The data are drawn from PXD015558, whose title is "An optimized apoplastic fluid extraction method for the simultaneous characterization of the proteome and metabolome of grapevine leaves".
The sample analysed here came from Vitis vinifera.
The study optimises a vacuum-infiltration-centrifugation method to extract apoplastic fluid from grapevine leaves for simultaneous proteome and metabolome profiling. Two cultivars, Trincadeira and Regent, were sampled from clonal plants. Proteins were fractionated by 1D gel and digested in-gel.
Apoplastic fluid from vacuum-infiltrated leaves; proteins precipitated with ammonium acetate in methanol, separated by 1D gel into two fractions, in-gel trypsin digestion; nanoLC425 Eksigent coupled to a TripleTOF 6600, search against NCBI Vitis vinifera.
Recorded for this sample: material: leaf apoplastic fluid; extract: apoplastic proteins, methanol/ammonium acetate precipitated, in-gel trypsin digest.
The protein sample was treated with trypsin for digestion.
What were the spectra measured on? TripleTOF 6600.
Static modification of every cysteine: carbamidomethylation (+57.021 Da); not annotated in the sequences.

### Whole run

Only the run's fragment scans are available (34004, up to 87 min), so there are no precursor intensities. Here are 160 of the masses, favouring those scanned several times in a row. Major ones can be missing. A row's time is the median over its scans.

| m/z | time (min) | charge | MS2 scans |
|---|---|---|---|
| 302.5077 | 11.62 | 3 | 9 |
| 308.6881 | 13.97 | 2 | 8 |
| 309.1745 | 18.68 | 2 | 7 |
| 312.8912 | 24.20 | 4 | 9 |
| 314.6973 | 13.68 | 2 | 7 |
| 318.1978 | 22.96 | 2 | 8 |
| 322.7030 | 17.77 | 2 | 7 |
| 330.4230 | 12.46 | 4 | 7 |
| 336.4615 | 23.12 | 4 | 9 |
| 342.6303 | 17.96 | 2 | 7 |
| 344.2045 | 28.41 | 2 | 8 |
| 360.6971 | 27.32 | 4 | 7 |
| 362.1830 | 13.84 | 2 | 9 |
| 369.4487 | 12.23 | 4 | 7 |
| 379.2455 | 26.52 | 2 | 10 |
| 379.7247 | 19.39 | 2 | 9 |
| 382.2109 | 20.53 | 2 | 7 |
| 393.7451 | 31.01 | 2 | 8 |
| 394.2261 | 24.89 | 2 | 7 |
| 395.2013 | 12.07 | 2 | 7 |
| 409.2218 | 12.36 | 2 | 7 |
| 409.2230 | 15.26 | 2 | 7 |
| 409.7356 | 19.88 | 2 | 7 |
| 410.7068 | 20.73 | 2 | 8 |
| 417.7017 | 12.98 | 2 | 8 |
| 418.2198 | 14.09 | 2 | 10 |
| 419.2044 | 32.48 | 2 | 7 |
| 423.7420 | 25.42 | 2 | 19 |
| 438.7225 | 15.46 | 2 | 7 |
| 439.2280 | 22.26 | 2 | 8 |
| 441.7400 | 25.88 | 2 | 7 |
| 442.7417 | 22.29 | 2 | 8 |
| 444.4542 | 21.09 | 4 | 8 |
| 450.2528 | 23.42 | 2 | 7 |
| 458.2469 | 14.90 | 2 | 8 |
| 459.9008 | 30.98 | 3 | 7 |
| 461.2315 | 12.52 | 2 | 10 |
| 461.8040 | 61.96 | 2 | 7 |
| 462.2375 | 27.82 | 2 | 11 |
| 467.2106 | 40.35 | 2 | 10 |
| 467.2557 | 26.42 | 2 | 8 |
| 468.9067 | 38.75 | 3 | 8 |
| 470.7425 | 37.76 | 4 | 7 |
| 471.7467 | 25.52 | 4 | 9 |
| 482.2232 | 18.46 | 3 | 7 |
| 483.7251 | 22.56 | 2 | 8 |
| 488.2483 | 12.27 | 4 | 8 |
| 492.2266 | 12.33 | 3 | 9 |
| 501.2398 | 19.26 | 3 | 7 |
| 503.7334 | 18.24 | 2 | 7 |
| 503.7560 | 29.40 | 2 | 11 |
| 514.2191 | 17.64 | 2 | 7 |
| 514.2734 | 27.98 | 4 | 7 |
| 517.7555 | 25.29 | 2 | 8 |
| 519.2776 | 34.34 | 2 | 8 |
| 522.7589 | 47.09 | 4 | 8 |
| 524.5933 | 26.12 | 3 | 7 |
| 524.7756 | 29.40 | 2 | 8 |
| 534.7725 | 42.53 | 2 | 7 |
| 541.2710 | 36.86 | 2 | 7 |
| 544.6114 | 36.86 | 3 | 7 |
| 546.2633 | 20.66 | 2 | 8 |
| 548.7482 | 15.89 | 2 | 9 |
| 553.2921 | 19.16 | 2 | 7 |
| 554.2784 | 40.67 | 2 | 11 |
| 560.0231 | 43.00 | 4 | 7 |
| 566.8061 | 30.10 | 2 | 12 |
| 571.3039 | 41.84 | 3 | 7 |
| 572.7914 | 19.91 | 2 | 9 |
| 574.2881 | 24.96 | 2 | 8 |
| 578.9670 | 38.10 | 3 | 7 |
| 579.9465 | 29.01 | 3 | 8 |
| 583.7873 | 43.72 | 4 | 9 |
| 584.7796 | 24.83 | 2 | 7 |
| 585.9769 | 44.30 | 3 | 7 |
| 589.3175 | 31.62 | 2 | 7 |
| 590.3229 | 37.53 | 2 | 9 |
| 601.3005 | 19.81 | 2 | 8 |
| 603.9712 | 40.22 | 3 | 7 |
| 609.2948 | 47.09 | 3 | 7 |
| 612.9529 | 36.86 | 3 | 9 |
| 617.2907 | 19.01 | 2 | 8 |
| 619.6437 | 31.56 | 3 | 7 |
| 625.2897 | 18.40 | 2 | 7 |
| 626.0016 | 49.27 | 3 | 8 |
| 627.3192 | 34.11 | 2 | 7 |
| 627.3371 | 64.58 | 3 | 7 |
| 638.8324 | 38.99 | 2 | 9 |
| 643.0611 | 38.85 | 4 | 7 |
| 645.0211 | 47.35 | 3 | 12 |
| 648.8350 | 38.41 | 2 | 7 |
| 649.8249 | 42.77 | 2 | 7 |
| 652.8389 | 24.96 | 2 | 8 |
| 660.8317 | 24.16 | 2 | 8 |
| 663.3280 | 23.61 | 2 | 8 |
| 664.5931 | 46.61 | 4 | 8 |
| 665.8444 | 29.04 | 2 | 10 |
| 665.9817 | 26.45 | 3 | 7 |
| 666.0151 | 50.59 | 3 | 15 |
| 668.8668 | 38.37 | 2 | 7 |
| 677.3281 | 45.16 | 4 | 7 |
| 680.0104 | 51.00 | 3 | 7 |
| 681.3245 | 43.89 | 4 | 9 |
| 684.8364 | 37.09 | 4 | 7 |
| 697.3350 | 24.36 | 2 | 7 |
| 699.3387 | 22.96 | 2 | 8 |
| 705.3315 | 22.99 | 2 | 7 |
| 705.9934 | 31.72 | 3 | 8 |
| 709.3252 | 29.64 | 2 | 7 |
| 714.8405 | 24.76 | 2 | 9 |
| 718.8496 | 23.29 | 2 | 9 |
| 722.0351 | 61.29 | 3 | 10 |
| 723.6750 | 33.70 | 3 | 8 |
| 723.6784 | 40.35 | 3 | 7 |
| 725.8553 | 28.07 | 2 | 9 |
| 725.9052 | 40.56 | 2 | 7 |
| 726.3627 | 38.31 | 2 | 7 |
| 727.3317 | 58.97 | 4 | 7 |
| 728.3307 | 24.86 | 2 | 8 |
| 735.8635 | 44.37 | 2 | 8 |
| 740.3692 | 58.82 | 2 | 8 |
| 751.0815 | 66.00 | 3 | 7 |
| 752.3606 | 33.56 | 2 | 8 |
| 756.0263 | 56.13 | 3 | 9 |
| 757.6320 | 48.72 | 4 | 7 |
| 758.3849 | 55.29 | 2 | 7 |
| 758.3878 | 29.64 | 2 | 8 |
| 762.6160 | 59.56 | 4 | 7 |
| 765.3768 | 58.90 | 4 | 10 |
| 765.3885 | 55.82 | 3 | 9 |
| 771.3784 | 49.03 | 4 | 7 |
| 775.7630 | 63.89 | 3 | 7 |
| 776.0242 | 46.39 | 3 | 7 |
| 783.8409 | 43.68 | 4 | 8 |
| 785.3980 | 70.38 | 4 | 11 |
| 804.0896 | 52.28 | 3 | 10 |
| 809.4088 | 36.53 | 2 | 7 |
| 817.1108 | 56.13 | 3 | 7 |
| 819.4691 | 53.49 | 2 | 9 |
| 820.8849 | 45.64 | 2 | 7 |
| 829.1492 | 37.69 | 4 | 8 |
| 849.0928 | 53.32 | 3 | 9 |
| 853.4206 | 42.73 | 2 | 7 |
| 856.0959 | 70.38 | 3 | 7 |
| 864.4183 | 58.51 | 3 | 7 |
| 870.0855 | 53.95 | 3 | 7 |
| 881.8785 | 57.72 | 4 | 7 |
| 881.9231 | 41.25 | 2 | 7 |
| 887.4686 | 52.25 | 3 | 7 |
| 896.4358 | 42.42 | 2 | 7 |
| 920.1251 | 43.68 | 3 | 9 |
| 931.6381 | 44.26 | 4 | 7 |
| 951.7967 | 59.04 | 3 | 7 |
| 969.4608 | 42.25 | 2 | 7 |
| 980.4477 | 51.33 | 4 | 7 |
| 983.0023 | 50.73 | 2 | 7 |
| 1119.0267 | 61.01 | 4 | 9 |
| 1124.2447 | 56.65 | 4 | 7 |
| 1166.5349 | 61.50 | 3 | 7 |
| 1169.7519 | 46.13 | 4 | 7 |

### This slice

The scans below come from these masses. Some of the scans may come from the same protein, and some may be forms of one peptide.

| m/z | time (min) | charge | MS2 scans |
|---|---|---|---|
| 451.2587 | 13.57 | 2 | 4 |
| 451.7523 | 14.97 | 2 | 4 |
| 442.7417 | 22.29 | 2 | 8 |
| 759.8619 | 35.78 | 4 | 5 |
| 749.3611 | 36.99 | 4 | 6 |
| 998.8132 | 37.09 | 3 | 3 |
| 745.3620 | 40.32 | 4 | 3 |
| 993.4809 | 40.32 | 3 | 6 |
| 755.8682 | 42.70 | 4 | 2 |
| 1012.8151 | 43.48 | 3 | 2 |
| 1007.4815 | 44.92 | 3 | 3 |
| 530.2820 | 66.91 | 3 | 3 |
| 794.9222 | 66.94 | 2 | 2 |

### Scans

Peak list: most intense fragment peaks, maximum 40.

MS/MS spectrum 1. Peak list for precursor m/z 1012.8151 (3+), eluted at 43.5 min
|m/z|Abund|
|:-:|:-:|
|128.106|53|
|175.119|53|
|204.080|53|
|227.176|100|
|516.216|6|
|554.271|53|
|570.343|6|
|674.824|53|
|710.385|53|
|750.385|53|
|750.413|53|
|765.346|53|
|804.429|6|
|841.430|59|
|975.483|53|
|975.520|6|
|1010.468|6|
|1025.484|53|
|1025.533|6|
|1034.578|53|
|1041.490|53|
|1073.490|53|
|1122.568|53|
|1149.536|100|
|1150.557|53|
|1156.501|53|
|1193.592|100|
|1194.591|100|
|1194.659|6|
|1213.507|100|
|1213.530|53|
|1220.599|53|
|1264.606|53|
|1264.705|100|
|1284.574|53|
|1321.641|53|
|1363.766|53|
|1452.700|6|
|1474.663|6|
Peak identities: none made
First choice: unassigned

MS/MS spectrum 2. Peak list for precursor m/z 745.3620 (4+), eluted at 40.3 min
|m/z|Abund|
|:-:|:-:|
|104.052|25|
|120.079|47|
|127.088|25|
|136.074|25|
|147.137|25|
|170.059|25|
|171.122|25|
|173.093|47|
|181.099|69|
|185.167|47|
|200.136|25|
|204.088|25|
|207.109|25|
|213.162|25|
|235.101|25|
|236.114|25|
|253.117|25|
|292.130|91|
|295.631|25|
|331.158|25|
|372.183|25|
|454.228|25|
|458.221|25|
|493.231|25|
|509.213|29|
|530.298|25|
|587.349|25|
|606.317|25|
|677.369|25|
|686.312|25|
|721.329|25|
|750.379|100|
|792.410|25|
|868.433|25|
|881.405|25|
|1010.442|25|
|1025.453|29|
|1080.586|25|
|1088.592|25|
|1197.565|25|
Peak identities: y4+ (530.298), y6+ (750.379), y7+ (881.405), y9+ (1025.453), y11+ (1197.565), b2+ (213.162), b10+ (1080.586), b9-H2O++ (458.221), a2+ (185.167), int AATS (331.158), imm. M (104.052), imm. F (120.079), imm. Y (136.074)
First choice: LVNANNHGLFAATSGAATAGDGSMGYNQIR
Confidence: 60%
Other possibilities: anything else, 40%

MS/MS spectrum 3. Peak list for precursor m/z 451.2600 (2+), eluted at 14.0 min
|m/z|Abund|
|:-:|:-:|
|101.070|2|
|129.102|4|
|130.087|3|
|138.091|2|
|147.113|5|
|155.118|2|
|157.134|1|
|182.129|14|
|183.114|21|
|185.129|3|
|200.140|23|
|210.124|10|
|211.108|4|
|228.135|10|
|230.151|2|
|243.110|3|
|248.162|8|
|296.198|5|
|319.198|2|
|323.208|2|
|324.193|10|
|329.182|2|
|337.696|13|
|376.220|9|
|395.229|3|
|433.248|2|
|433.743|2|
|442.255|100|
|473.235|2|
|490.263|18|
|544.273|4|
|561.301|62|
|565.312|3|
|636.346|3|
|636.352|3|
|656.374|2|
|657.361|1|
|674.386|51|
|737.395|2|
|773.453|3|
Peak identities: y1+ (147.113), y2+ (248.162), y3+ (319.198), y4+ (376.220), y5+ (490.263), y6+ (561.301), y7+ (674.386), y7++ (337.696), y8+ (773.453), b2+ (228.135), y1-H2O+ (129.102), y1-NH3+ (130.087), y2-H2O+ (230.151), y5-NH3+ (473.235), y6-NH3+ (544.273), y7-H2O+ (656.374), y7-NH3+ (657.361), y7-NH3++ (329.182), b2-H2O+ (210.124), b2-NH3+ (211.108), b3-H2O+ (323.208), b3-NH3+ (324.193), b4-NH3+ (395.229), b6-H2O+ (565.312), b7-H2O+ (636.346), b8-H2O+ (737.395), a1+ (101.070), a2+ (200.140), p-H2O++ (442.255), int IA-CO (157.134), int IA (185.129), int ANG (243.110)
First choice: QVIANGATK
Confidence: 99%
Other possibilities: none

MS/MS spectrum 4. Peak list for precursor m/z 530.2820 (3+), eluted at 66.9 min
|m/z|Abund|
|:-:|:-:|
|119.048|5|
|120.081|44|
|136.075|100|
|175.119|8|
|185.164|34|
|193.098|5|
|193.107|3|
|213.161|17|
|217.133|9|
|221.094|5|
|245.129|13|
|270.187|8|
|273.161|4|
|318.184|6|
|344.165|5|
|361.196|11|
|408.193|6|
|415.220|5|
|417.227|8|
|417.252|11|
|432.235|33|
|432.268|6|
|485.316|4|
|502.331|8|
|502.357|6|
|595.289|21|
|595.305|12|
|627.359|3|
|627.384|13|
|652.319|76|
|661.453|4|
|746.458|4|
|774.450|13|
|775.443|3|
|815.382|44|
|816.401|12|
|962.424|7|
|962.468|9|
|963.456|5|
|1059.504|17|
Peak identities: y1+ (175.119), y2+ (361.196), y3+ (432.235), y4+ (595.305), y5+ (652.319), y6+ (815.382), y6++ (408.193), y7+ (962.468), y8+ (1059.504), b2+ (213.161), b6+ (627.384), b7+ (774.450), y2-NH3+ (344.165), a2+ (185.164), a7+ (746.458), int YG-CO (193.098), int FP-CO (217.133), int YG (221.094), int FP (245.129), int LGF (318.184), int VLGF (417.252), imm. F (120.081), imm. Y (136.075), b7+ iso1 (775.443), y7+ iso1 (963.456)
First choice: IVLGFPFYGYAWR
Confidence: 95%
Other possibilities: LVLGFPFYGYAWR, 5%

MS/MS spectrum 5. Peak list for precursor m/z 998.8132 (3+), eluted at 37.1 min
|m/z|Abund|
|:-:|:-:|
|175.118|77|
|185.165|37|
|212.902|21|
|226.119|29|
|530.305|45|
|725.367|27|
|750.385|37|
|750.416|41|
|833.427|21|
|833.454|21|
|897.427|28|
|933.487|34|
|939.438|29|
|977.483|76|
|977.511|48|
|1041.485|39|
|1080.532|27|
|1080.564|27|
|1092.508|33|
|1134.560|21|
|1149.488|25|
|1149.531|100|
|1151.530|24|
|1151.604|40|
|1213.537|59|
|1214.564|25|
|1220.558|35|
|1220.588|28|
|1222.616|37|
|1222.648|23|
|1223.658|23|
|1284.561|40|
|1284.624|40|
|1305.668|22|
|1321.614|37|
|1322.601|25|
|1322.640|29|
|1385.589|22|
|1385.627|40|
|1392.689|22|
Peak identities: y1+ (175.118), y4+ (530.305), y6+ (750.385), y7+ (897.427), y9+ (1041.485), y11+ (1213.537), y12+ (1284.561), y13+ (1385.627), b9+ (933.487), b10+ (1080.564), b11+ (1151.604), b12+ (1222.648), b21++ (977.483), b25++ (1151.530), y7-CH4SO+ (833.427), y10-CH4SO+ (1092.508), y11-CH4SO+ (1149.531), y12-CH4SO+ (1220.558), y13-CH4SO+ (1321.614), b11-NH3+ (1134.560), b13-H2O+ (1305.668), b14-H2O+ (1392.689), b15-H2O++ (725.367), a2+ (185.165), b12+ iso1 (1223.658), y13-CH4SO+ iso1 (1322.601), y13-CH4SO+ iso1 (1322.640)
First choice: LVNANNHGLFAATSGAATAGDGSM[Oxidation]GYNQIR
Confidence: 90%
Other possibilities: none

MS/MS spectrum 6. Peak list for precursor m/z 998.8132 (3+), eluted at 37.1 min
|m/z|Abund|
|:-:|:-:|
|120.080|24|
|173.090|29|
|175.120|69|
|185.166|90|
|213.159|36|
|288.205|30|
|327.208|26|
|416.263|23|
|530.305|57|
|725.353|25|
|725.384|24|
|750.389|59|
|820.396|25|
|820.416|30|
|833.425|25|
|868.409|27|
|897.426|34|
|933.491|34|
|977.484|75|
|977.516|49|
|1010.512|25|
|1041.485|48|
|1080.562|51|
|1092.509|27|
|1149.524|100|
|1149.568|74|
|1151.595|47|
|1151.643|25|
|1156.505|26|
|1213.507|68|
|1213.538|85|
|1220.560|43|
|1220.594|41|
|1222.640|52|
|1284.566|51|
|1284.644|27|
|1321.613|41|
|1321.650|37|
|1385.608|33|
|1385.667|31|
Same precursor as scan 5 and at about the same time. Shared peaks include that scan's y1+, y4+, y6+, y7+, y9+, y11+, y12+ and y13+.
Peak identities: y1+ (175.120), y2+ (288.205), y3+ (416.263), y4+ (530.305), y6+ (750.389), y7+ (897.426), y9+ (1041.485), y10+ (1156.505), y11+ (1213.538), y12+ (1284.566), y13+ (1385.608), b2+ (213.159), b3+ (327.208), b8+ (820.416), b9+ (933.491), b10+ (1080.562), b11+ (1151.595), b12+ (1222.640), b21++ (977.484), y7-CH4SO+ (833.425), y10-CH4SO+ (1092.509), y11-CH4SO+ (1149.524), y12-CH4SO+ (1220.560), y13-CH4SO+ (1321.613), b15-H2O++ (725.353), a2+ (185.166), int AT (173.090), imm. F (120.080)
First choice: LVNANNHGLFAATSGAATAGDGSM[Oxidation]GYNQIR
Confidence: 99%
Other possibilities: none

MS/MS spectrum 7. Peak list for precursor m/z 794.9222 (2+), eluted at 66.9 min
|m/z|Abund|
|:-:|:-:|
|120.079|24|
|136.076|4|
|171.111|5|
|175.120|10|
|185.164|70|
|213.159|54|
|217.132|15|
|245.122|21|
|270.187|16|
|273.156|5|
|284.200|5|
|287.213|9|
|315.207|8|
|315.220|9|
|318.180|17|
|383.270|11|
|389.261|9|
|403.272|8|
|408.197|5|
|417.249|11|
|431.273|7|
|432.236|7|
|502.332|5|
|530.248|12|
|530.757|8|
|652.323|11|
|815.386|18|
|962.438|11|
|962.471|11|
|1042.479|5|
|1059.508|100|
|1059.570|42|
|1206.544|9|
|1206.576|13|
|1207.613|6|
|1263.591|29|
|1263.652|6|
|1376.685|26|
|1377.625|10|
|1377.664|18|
Same neutral mass as scan 4, at another charge and at about the same time. Shared peaks include that scan's b2+, y1+, y3+, y5+, y6+, y6++ and y8+.
Peak identities: y1+ (175.120), y3+ (432.236), y5+ (652.323), y6+ (815.386), y6++ (408.197), y8+ (1059.508), y9+ (1206.576), y10+ (1263.591), y11+ (1376.685), b2+ (213.159), b4+ (383.270), y8-NH3+ (1042.479), a2+ (185.164), int LG (171.111), int LGF (318.180), int VLGF (417.249), imm. F (120.079), imm. Y (136.076)
First choice: IVLGFPFYGYAWR
Confidence: 95%
Other possibilities: LVLGFPFYGYAWR, 5%

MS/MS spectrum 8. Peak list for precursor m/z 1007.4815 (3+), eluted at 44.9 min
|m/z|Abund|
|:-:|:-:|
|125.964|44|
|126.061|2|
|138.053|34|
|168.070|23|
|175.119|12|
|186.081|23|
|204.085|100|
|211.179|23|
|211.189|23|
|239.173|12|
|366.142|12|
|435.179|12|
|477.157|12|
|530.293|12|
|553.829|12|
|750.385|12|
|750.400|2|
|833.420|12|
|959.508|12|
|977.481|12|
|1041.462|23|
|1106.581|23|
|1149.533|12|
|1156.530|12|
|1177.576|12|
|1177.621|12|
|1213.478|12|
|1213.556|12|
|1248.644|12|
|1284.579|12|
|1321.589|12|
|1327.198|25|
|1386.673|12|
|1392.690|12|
Peak identities: y1+ (175.119), y4+ (530.293), y6+ (750.385), y9+ (1041.462), y10+ (1156.530), y11+ (1213.556), y12+ (1284.579), b2+ (239.173), b9+ (959.508), b10+ (1106.581), b11+ (1177.621), b12+ (1248.644), y7-CH4SO+ (833.420), y9-CH4SO+ (977.481), y11-CH4SO+ (1149.533), a2+ (211.179)
First choice: [Delta:H(2)C(2)]-LVNANNHGLFAATSGAATAGDGSM[Oxidation]GYNQIR
Confidence: 35%
Other possibilities: anything else, 65%

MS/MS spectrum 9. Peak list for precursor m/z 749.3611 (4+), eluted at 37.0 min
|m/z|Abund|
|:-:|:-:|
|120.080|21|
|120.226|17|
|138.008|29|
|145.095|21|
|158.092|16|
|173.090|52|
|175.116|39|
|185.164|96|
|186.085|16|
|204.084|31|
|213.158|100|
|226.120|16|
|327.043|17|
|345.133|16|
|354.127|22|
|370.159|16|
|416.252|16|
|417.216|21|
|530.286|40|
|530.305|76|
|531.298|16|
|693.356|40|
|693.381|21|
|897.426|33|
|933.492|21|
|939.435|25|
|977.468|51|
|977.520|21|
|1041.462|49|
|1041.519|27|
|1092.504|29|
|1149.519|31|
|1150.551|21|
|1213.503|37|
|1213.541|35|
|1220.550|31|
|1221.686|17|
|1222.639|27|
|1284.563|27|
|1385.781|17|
The same neutral mass as scan 5, at another charge and at about the same time. Shared peaks include that scan's b12+, b21++, y1+, y4+, y7+, y9+, y11+ and y12+.
Peak identities: y1+ (175.116), y3+ (416.252), y4+ (530.305), y5+ (693.356), y7+ (897.426), y9+ (1041.462), y11+ (1213.541), y12+ (1284.563), b2+ (213.158), b9+ (933.492), b12+ (1222.639), b21++ (977.468), y1-NH3+ (158.092), y10-CH4SO+ (1092.504), y11-CH4SO+ (1149.519), y12-CH4SO+ (1220.550), a2+ (185.164), int AT-CO (145.095), int AT (173.090), int NA (186.085), int TAGD (345.133), imm. F (120.080)
First choice: LVNANNHGLFAATSGAATAGDGSM[Oxidation]GYNQIR
Confidence: 90%
Other possibilities: none

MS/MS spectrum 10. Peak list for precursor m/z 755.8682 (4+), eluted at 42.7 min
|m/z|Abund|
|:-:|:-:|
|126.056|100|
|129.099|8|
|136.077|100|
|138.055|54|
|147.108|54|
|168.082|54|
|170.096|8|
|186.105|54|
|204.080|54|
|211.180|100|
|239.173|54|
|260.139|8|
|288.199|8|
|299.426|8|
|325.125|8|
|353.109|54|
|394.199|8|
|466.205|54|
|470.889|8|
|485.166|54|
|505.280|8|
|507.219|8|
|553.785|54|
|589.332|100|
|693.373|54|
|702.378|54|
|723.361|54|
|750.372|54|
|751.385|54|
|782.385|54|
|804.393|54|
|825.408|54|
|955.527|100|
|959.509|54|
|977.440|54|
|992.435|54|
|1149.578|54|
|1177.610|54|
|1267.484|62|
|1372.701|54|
Peak identities: y2+ (288.199), y5+ (693.373), y6+ (750.372), b2+ (239.173), b9+ (959.509), b10++ (553.785), b11+ (1177.610), b11++ (589.332), y12-NH3+ (1267.484), a2+ (211.180), p-H2O++++ (751.385), imm. Y (136.077)
First choice: [Delta:H(2)C(2)]-LVNANNHGLFAATSGAATAGDGSM[Oxidation]GYNQIR
Confidence: 35%
Other possibilities: anything else, 65%

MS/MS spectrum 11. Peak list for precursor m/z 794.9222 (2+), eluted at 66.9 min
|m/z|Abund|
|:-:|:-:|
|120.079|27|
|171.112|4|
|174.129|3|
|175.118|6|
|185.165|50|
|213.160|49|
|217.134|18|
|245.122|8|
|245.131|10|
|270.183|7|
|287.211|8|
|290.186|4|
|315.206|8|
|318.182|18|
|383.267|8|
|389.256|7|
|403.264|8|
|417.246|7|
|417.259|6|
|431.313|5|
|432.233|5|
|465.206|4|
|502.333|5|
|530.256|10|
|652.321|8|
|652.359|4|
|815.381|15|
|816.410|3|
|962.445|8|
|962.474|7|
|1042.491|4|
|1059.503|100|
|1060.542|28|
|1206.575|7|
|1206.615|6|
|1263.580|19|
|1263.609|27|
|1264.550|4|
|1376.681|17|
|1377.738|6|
The same precursor as scan 7 and at about the same time. Recurring here: that scan's y1+, y3+, y5+, y6+, y8+, y9+, y10+ and y11+.
Peak identities: y1+ (175.118), y3+ (432.233), y5+ (652.321), y6+ (815.381), y7+ (962.445), y8+ (1059.503), y8++ (530.256), y9+ (1206.575), y10+ (1263.609), y11+ (1376.681), b2+ (213.160), b4+ (383.267), y8-NH3+ (1042.491), a2+ (185.165), int LG (171.112), int FP-CO (217.134), int FP (245.131), int VLG (270.183), int LGF (318.182), int VLGF (417.246), imm. F (120.079)
First choice: IVLGFPFYGYAWR
Confidence: 95%
Other possibilities: LVLGFPFYGYAWR, 5%

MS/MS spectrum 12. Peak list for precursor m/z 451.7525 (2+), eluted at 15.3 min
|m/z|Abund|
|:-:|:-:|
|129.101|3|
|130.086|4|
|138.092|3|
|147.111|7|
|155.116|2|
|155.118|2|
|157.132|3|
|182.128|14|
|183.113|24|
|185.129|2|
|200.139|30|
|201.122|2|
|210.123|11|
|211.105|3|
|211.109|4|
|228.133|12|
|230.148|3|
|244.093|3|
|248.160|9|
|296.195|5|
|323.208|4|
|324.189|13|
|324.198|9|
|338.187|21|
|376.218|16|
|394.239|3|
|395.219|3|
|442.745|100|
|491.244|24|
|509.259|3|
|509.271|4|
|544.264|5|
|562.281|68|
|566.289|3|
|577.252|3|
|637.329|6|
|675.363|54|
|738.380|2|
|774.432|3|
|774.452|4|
Against scan 3, this peptide measures about 0.99 Da heavier. Recurring here: that scan's b2+, y1+, y2+ and y4+. Shifted by that mass, divided by the ion's charge: scan 3's y5+ to 491.244, y6+ to 562.281, y7+ to 675.363, y7++ to 338.187, y8+ to 774.432.
Peak identities: y1+ (147.111), y2+ (248.160), y4+ (376.218), y5+ (491.244), y6+ (562.281), y7+ (675.363), y7++ (338.187), y8+ (774.432), b2+ (228.133), y1-H2O+ (129.101), y1-NH3+ (130.086), y2-H2O+ (230.148), b2-H2O+ (210.123), b2-NH3+ (211.109), b3-H2O+ (323.208), b3-NH3+ (324.189), b4-H2O+ (394.239), b5-H2O+ (509.271), b6-H2O+ (566.289), b7-H2O+ (637.329), b8-H2O+ (738.380), a2+ (200.139), p-H2O++ (442.745), int IA-CO (157.132), int IA (185.129), int AN[Deamidated]G (244.093)
First choice: QVIAN[Deamidated]GATK
Confidence: 99%
Other possibilities: none

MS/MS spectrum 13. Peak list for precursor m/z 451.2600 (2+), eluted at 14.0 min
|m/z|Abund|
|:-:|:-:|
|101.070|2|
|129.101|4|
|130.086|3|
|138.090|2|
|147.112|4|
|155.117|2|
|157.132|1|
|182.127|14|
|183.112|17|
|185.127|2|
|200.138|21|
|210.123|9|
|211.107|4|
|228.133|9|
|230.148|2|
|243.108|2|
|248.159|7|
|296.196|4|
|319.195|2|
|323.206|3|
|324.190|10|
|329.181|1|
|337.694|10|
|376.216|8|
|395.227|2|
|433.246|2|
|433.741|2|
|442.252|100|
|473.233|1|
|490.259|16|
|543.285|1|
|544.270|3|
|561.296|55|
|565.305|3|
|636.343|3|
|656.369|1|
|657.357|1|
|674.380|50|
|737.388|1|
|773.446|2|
Same precursor as scan 3 and at about the same time. The peaks in common include that scan's y2+, y3+, y4+, y5+, y6+, y7+, y7++ and y8+.
Peak identities: y1+ (147.112), y2+ (248.159), y3+ (319.195), y4+ (376.216), y5+ (490.259), y6+ (561.296), y7+ (674.380), y7++ (337.694), y8+ (773.446), b2+ (228.133), y1-H2O+ (129.101), y1-NH3+ (130.086), y2-H2O+ (230.148), y5-NH3+ (473.233), y6-H2O+ (543.285), y6-NH3+ (544.270), y7-H2O+ (656.369), y7-NH3+ (657.357), y7-NH3++ (329.181), b2-H2O+ (210.123), b2-NH3+ (211.107), b3-H2O+ (323.206), b3-NH3+ (324.190), b4-NH3+ (395.227), b6-H2O+ (565.305), b7-H2O+ (636.343), b8-H2O+ (737.388), a1+ (101.070), a2+ (200.138), p-H2O++ (442.252), int IA-CO (157.132), int IA (185.127), int ANG (243.108)
First choice: QVIANGATK
Confidence: 99%
Other possibilities: none

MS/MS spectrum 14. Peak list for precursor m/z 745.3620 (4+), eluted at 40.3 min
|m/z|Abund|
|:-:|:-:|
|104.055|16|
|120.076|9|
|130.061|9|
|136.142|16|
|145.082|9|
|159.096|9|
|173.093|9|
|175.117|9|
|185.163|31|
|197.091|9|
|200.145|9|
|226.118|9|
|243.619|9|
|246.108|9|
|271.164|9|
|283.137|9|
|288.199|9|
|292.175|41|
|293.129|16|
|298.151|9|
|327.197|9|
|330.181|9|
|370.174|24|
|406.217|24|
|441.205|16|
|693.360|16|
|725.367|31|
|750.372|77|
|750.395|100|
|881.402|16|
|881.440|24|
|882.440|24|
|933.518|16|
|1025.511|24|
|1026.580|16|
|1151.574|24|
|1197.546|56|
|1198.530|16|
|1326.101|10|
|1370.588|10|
Relative to scan 9, this peptide measures about 16.00 Da lighter. Recurring here: scan 9's y1+ and y5+. Shifted by that mass: that scan's y7+ to 881.440, y11+ to 1197.546.
Peak identities: y1+ (175.117), y2+ (288.199), y5+ (693.360), y6+ (750.395), y7+ (881.440), y7++ (441.205), y9+ (1025.511), y11+ (1197.546), b3+ (327.197), b9+ (933.518), b11+ (1151.574), y2-NH3+ (271.164), b15-H2O++ (725.367), b19-H2O++ (882.440), a2+ (185.163), int AT (173.093), int TSG (246.108), imm. M (104.055), y11+ iso1 (1198.530)
First choice: LVNANNHGLFAATSGAATAGDGSMGYNQIR
Confidence: 90%
Other possibilities: none

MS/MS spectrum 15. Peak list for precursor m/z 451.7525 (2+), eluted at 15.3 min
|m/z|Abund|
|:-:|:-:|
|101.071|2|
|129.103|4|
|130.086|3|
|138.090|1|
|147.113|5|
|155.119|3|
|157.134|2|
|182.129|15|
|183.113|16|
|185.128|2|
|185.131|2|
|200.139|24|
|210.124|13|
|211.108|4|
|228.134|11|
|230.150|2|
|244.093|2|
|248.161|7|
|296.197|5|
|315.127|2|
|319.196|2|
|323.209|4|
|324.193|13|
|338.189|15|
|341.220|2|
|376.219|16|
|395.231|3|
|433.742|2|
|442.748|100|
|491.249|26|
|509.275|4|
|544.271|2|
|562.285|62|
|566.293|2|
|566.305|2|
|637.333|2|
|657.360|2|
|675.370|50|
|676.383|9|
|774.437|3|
Same precursor as scan 12 and at about the same time. Shared peaks include scan 12's y1+, y2+, y4+, y5+, y6+, y7+, y7++ and y8+.
Peak identities: y1+ (147.113), y2+ (248.161), y3+ (319.196), y4+ (376.219), y5+ (491.249), y6+ (562.285), y7+ (675.370), y7++ (338.189), y8+ (774.437), b2+ (228.134), b3+ (341.220), y1-H2O+ (129.103), y1-NH3+ (130.086), y2-H2O+ (230.150), y6-H2O+ (544.271), y7-H2O+ (657.360), b2-H2O+ (210.124), b2-NH3+ (211.108), b3-H2O+ (323.209), b3-NH3+ (324.193), b4-NH3+ (395.231), b5-H2O+ (509.275), b6-H2O+ (566.293), b7-H2O+ (637.333), a1+ (101.071), a2+ (200.139), p-H2O++ (442.748), int IA-CO (157.134), int IA (185.128), int AN[Deamidated]G (244.093), int AN[Deamidated]GA (315.127), y7+ iso1 (676.383)
First choice: QVIAN[Deamidated]GATK
Confidence: 99%
Other possibilities: none

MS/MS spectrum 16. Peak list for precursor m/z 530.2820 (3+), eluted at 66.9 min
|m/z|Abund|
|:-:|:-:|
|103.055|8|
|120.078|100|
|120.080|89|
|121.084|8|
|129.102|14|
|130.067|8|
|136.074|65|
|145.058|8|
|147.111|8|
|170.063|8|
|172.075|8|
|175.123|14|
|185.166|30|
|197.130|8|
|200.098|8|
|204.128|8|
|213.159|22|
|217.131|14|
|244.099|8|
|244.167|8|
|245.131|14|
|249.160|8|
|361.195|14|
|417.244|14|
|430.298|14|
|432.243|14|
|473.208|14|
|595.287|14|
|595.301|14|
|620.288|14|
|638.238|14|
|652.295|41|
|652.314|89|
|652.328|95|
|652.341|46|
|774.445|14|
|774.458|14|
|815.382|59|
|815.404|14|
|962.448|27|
Same precursor as scan 4 and at about the same time. The peaks in common include that scan's b7+, y1+, y2+, y3+, y4+, y5+, y6+ and y7+.
Peak identities: y1+ (175.123), y2+ (361.195), y3+ (432.243), y4+ (595.301), y5+ (652.314), y6+ (815.382), y7+ (962.448), b2+ (213.159), b7+ (774.458), y7-NH3++ (473.208), y9-NH3++ (595.287), a2+ (185.166), int FP-CO (217.131), int FP (245.131), int VLGF (417.244), imm. F (120.080), imm. Y (136.074), imm. F iso1 (121.084)
First choice: IVLGFPFYGYAWR
Confidence: 95%
Other possibilities: LVLGFPFYGYAWR, 5%

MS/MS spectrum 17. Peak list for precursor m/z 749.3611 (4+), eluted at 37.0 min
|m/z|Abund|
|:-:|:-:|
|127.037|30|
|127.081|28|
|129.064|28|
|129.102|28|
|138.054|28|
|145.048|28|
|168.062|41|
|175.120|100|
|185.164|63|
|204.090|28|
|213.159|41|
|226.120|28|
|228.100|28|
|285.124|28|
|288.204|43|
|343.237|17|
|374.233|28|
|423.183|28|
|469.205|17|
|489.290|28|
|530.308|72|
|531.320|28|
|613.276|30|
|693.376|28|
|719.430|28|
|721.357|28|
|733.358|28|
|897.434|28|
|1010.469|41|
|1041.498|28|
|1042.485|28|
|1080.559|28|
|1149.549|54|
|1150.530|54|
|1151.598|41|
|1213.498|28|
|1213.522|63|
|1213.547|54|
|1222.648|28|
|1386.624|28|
The same precursor as scan 9 and at about the same time. Shared peaks include scan 9's b2+, b12+, y1+, y4+, y7+ and y11+.
Peak identities: y1+ (175.120), y2+ (288.204), y4+ (530.308), y5+ (693.376), y7+ (897.434), y9+ (1041.498), y11+ (1213.522), b2+ (213.159), b10+ (1080.559), b11+ (1151.598), b12+ (1222.648), y6-NH3+ (733.358), y11-CH4SO+ (1149.549), a2+ (185.164), int GA (129.064), y4+ iso1 (531.320), y9+ iso1 (1042.485)
First choice: LVNANNHGLFAATSGAATAGDGSM[Oxidation]GYNQIR
Confidence: 90%
Other possibilities: none

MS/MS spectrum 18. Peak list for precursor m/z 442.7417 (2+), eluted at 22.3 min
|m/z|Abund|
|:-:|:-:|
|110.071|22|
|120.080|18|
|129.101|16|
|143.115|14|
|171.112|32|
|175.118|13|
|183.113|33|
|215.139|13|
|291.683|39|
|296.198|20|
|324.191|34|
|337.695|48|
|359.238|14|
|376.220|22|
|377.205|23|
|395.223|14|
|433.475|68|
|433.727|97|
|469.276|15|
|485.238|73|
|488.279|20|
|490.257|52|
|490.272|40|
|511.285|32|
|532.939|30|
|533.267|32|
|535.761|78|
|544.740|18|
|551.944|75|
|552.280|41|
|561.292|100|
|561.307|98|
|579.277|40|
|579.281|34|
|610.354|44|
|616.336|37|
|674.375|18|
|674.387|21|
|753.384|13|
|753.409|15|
Against scan 3, this peptide measures about 17.04 Da lighter. The peaks in common include that scan's y4+, y5+, y6+, y7+ and y7++.
Peak identities: y4+ (376.220), y5+ (490.257), y6+ (561.292), y7+ (674.387), y7++ (337.695), b3+ (324.191), b4+ (395.223), y1-H2O+ (129.101), b4-H2O+ (377.205), a2+ (183.113), a3+ (296.198), p-H2O++ (433.727)
First choice: [Gln->pyro-Glu]-QVIANGATK
Confidence: 90%
Other possibilities: none

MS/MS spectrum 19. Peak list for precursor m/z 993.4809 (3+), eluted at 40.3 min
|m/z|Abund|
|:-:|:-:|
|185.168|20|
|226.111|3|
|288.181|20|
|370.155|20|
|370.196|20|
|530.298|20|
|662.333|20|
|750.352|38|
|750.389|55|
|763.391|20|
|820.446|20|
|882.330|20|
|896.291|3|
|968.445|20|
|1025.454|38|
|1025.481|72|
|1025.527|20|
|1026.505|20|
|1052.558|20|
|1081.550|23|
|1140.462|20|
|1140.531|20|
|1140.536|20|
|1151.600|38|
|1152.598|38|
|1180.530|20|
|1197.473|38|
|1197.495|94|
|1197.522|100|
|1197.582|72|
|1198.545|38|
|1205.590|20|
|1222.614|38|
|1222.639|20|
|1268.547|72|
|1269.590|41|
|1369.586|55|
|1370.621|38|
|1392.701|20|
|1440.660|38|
Against scan 9, this peptide measures about 15.99 Da lighter. Recurring here: that scan's b12+ and y4+. Shifted by that mass: that scan's y9+ to 1025.481, y11+ to 1197.522, y12+ to 1268.547.
Peak identities: y4+ (530.298), y6+ (750.389), y8+ (968.445), y9+ (1025.481), y10+ (1140.531), y11+ (1197.522), y12+ (1268.547), y13+ (1369.586), y14+ (1440.660), b7+ (763.391), b11+ (1151.600), b12+ (1222.639), b13++ (662.333), y11-NH3+ (1180.530), b12-NH3+ (1205.590), b14-H2O+ (1392.701), a2+ (185.168), b11+ iso1 (1152.598), y11+ iso1 (1198.545)
First choice: LVNANNHGLFAATSGAATAGDGSMGYNQIR
Confidence: 90%
Other possibilities: none

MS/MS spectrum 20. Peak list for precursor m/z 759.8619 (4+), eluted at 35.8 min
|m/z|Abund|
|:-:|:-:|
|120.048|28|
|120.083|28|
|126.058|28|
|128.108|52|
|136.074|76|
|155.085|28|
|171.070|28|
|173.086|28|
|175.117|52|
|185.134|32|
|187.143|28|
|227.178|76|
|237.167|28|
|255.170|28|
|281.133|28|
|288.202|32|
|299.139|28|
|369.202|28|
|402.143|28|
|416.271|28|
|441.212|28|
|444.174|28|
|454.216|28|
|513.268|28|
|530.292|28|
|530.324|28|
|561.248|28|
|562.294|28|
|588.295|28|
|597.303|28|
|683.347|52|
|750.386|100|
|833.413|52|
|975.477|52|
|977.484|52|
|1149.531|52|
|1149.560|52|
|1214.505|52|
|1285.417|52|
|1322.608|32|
Peak identities: y1+ (175.117), y2+ (288.202), y3+ (416.271), y4+ (530.292), y6+ (750.386), b2+ (255.170), b3+ (369.202), b9+ (975.477), b11++ (597.303), b13++ (683.347), y4-NH3+ (513.268), y7-CH4SO+ (833.413), y9-CH4SO+ (977.484), y11-CH4SO+ (1149.531), b2-H2O+ (237.167), b11-H2O++ (588.295), a1+ (128.108), a2+ (227.178), imm. F (120.083), imm. Y (136.074)
First choice: [Acetyl]-LVNANNHGLFAATSGAATAGDGSM[Oxidation]GYNQIR
Confidence: 40%
Other possibilities: anything else, 60%

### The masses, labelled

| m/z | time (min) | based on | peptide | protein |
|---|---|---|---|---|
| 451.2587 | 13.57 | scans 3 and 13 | QVIANGATK | GH18 domain-containing protein (A0ABY9CUI3) |
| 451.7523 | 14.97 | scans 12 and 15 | QVIAN[Deamidated]GATK | GH18 domain-containing protein (A0ABY9CUI3) |
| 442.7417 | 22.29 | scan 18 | [Gln->pyro-Glu]-QVIANGATK | GH18 domain-containing protein (A0ABY9CUI3) |
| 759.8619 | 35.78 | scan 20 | [Acetyl]-LVNANNHGLFAATSGAATAGDGSM[Oxidation]GYNQIR (only a guess) | GH18 domain-containing protein (A0ABY9CUI3), if the peptide is right |
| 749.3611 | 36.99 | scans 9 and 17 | LVNANNHGLFAATSGAATAGDGSM[Oxidation]GYNQIR | GH18 domain-containing protein (A0ABY9CUI3) |
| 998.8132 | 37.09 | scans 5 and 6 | LVNANNHGLFAATSGAATAGDGSM[Oxidation]GYNQIR | GH18 domain-containing protein (A0ABY9CUI3) |
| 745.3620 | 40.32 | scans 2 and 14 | LVNANNHGLFAATSGAATAGDGSMGYNQIR | GH18 domain-containing protein (A0ABY9CUI3) |
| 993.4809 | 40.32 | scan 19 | LVNANNHGLFAATSGAATAGDGSMGYNQIR | GH18 domain-containing protein (A0ABY9CUI3) |
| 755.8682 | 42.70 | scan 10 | [Delta:H(2)C(2)]-LVNANNHGLFAATSGAATAGDGSM[Oxidation]GYNQIR (only a guess) | GH18 domain-containing protein (A0ABY9CUI3), if the peptide is right |
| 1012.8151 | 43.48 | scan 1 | unlabelled | - |
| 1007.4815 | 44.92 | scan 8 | [Delta:H(2)C(2)]-LVNANNHGLFAATSGAATAGDGSM[Oxidation]GYNQIR (only a guess) | GH18 domain-containing protein (A0ABY9CUI3), if the peptide is right |
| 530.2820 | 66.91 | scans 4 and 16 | IVLGFPFYGYAWR | GH18 domain-containing protein (A0ABY9CUI3) |
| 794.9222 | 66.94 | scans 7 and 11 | IVLGFPFYGYAWR | GH18 domain-containing protein (A0ABY9CUI3) |

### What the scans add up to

- Scans 3, 4, 5, 6, 7, 9, 11, 12, 13, 14, 15, 16, 17, 18 and 19: 3 peptides of GH18 domain-containing protein (VitviT2T_016823, A0ABY9CUI3). These scans cover residues 252-303 of its 367 residues. Scans 2, 8, 10 and 20 may belong here too.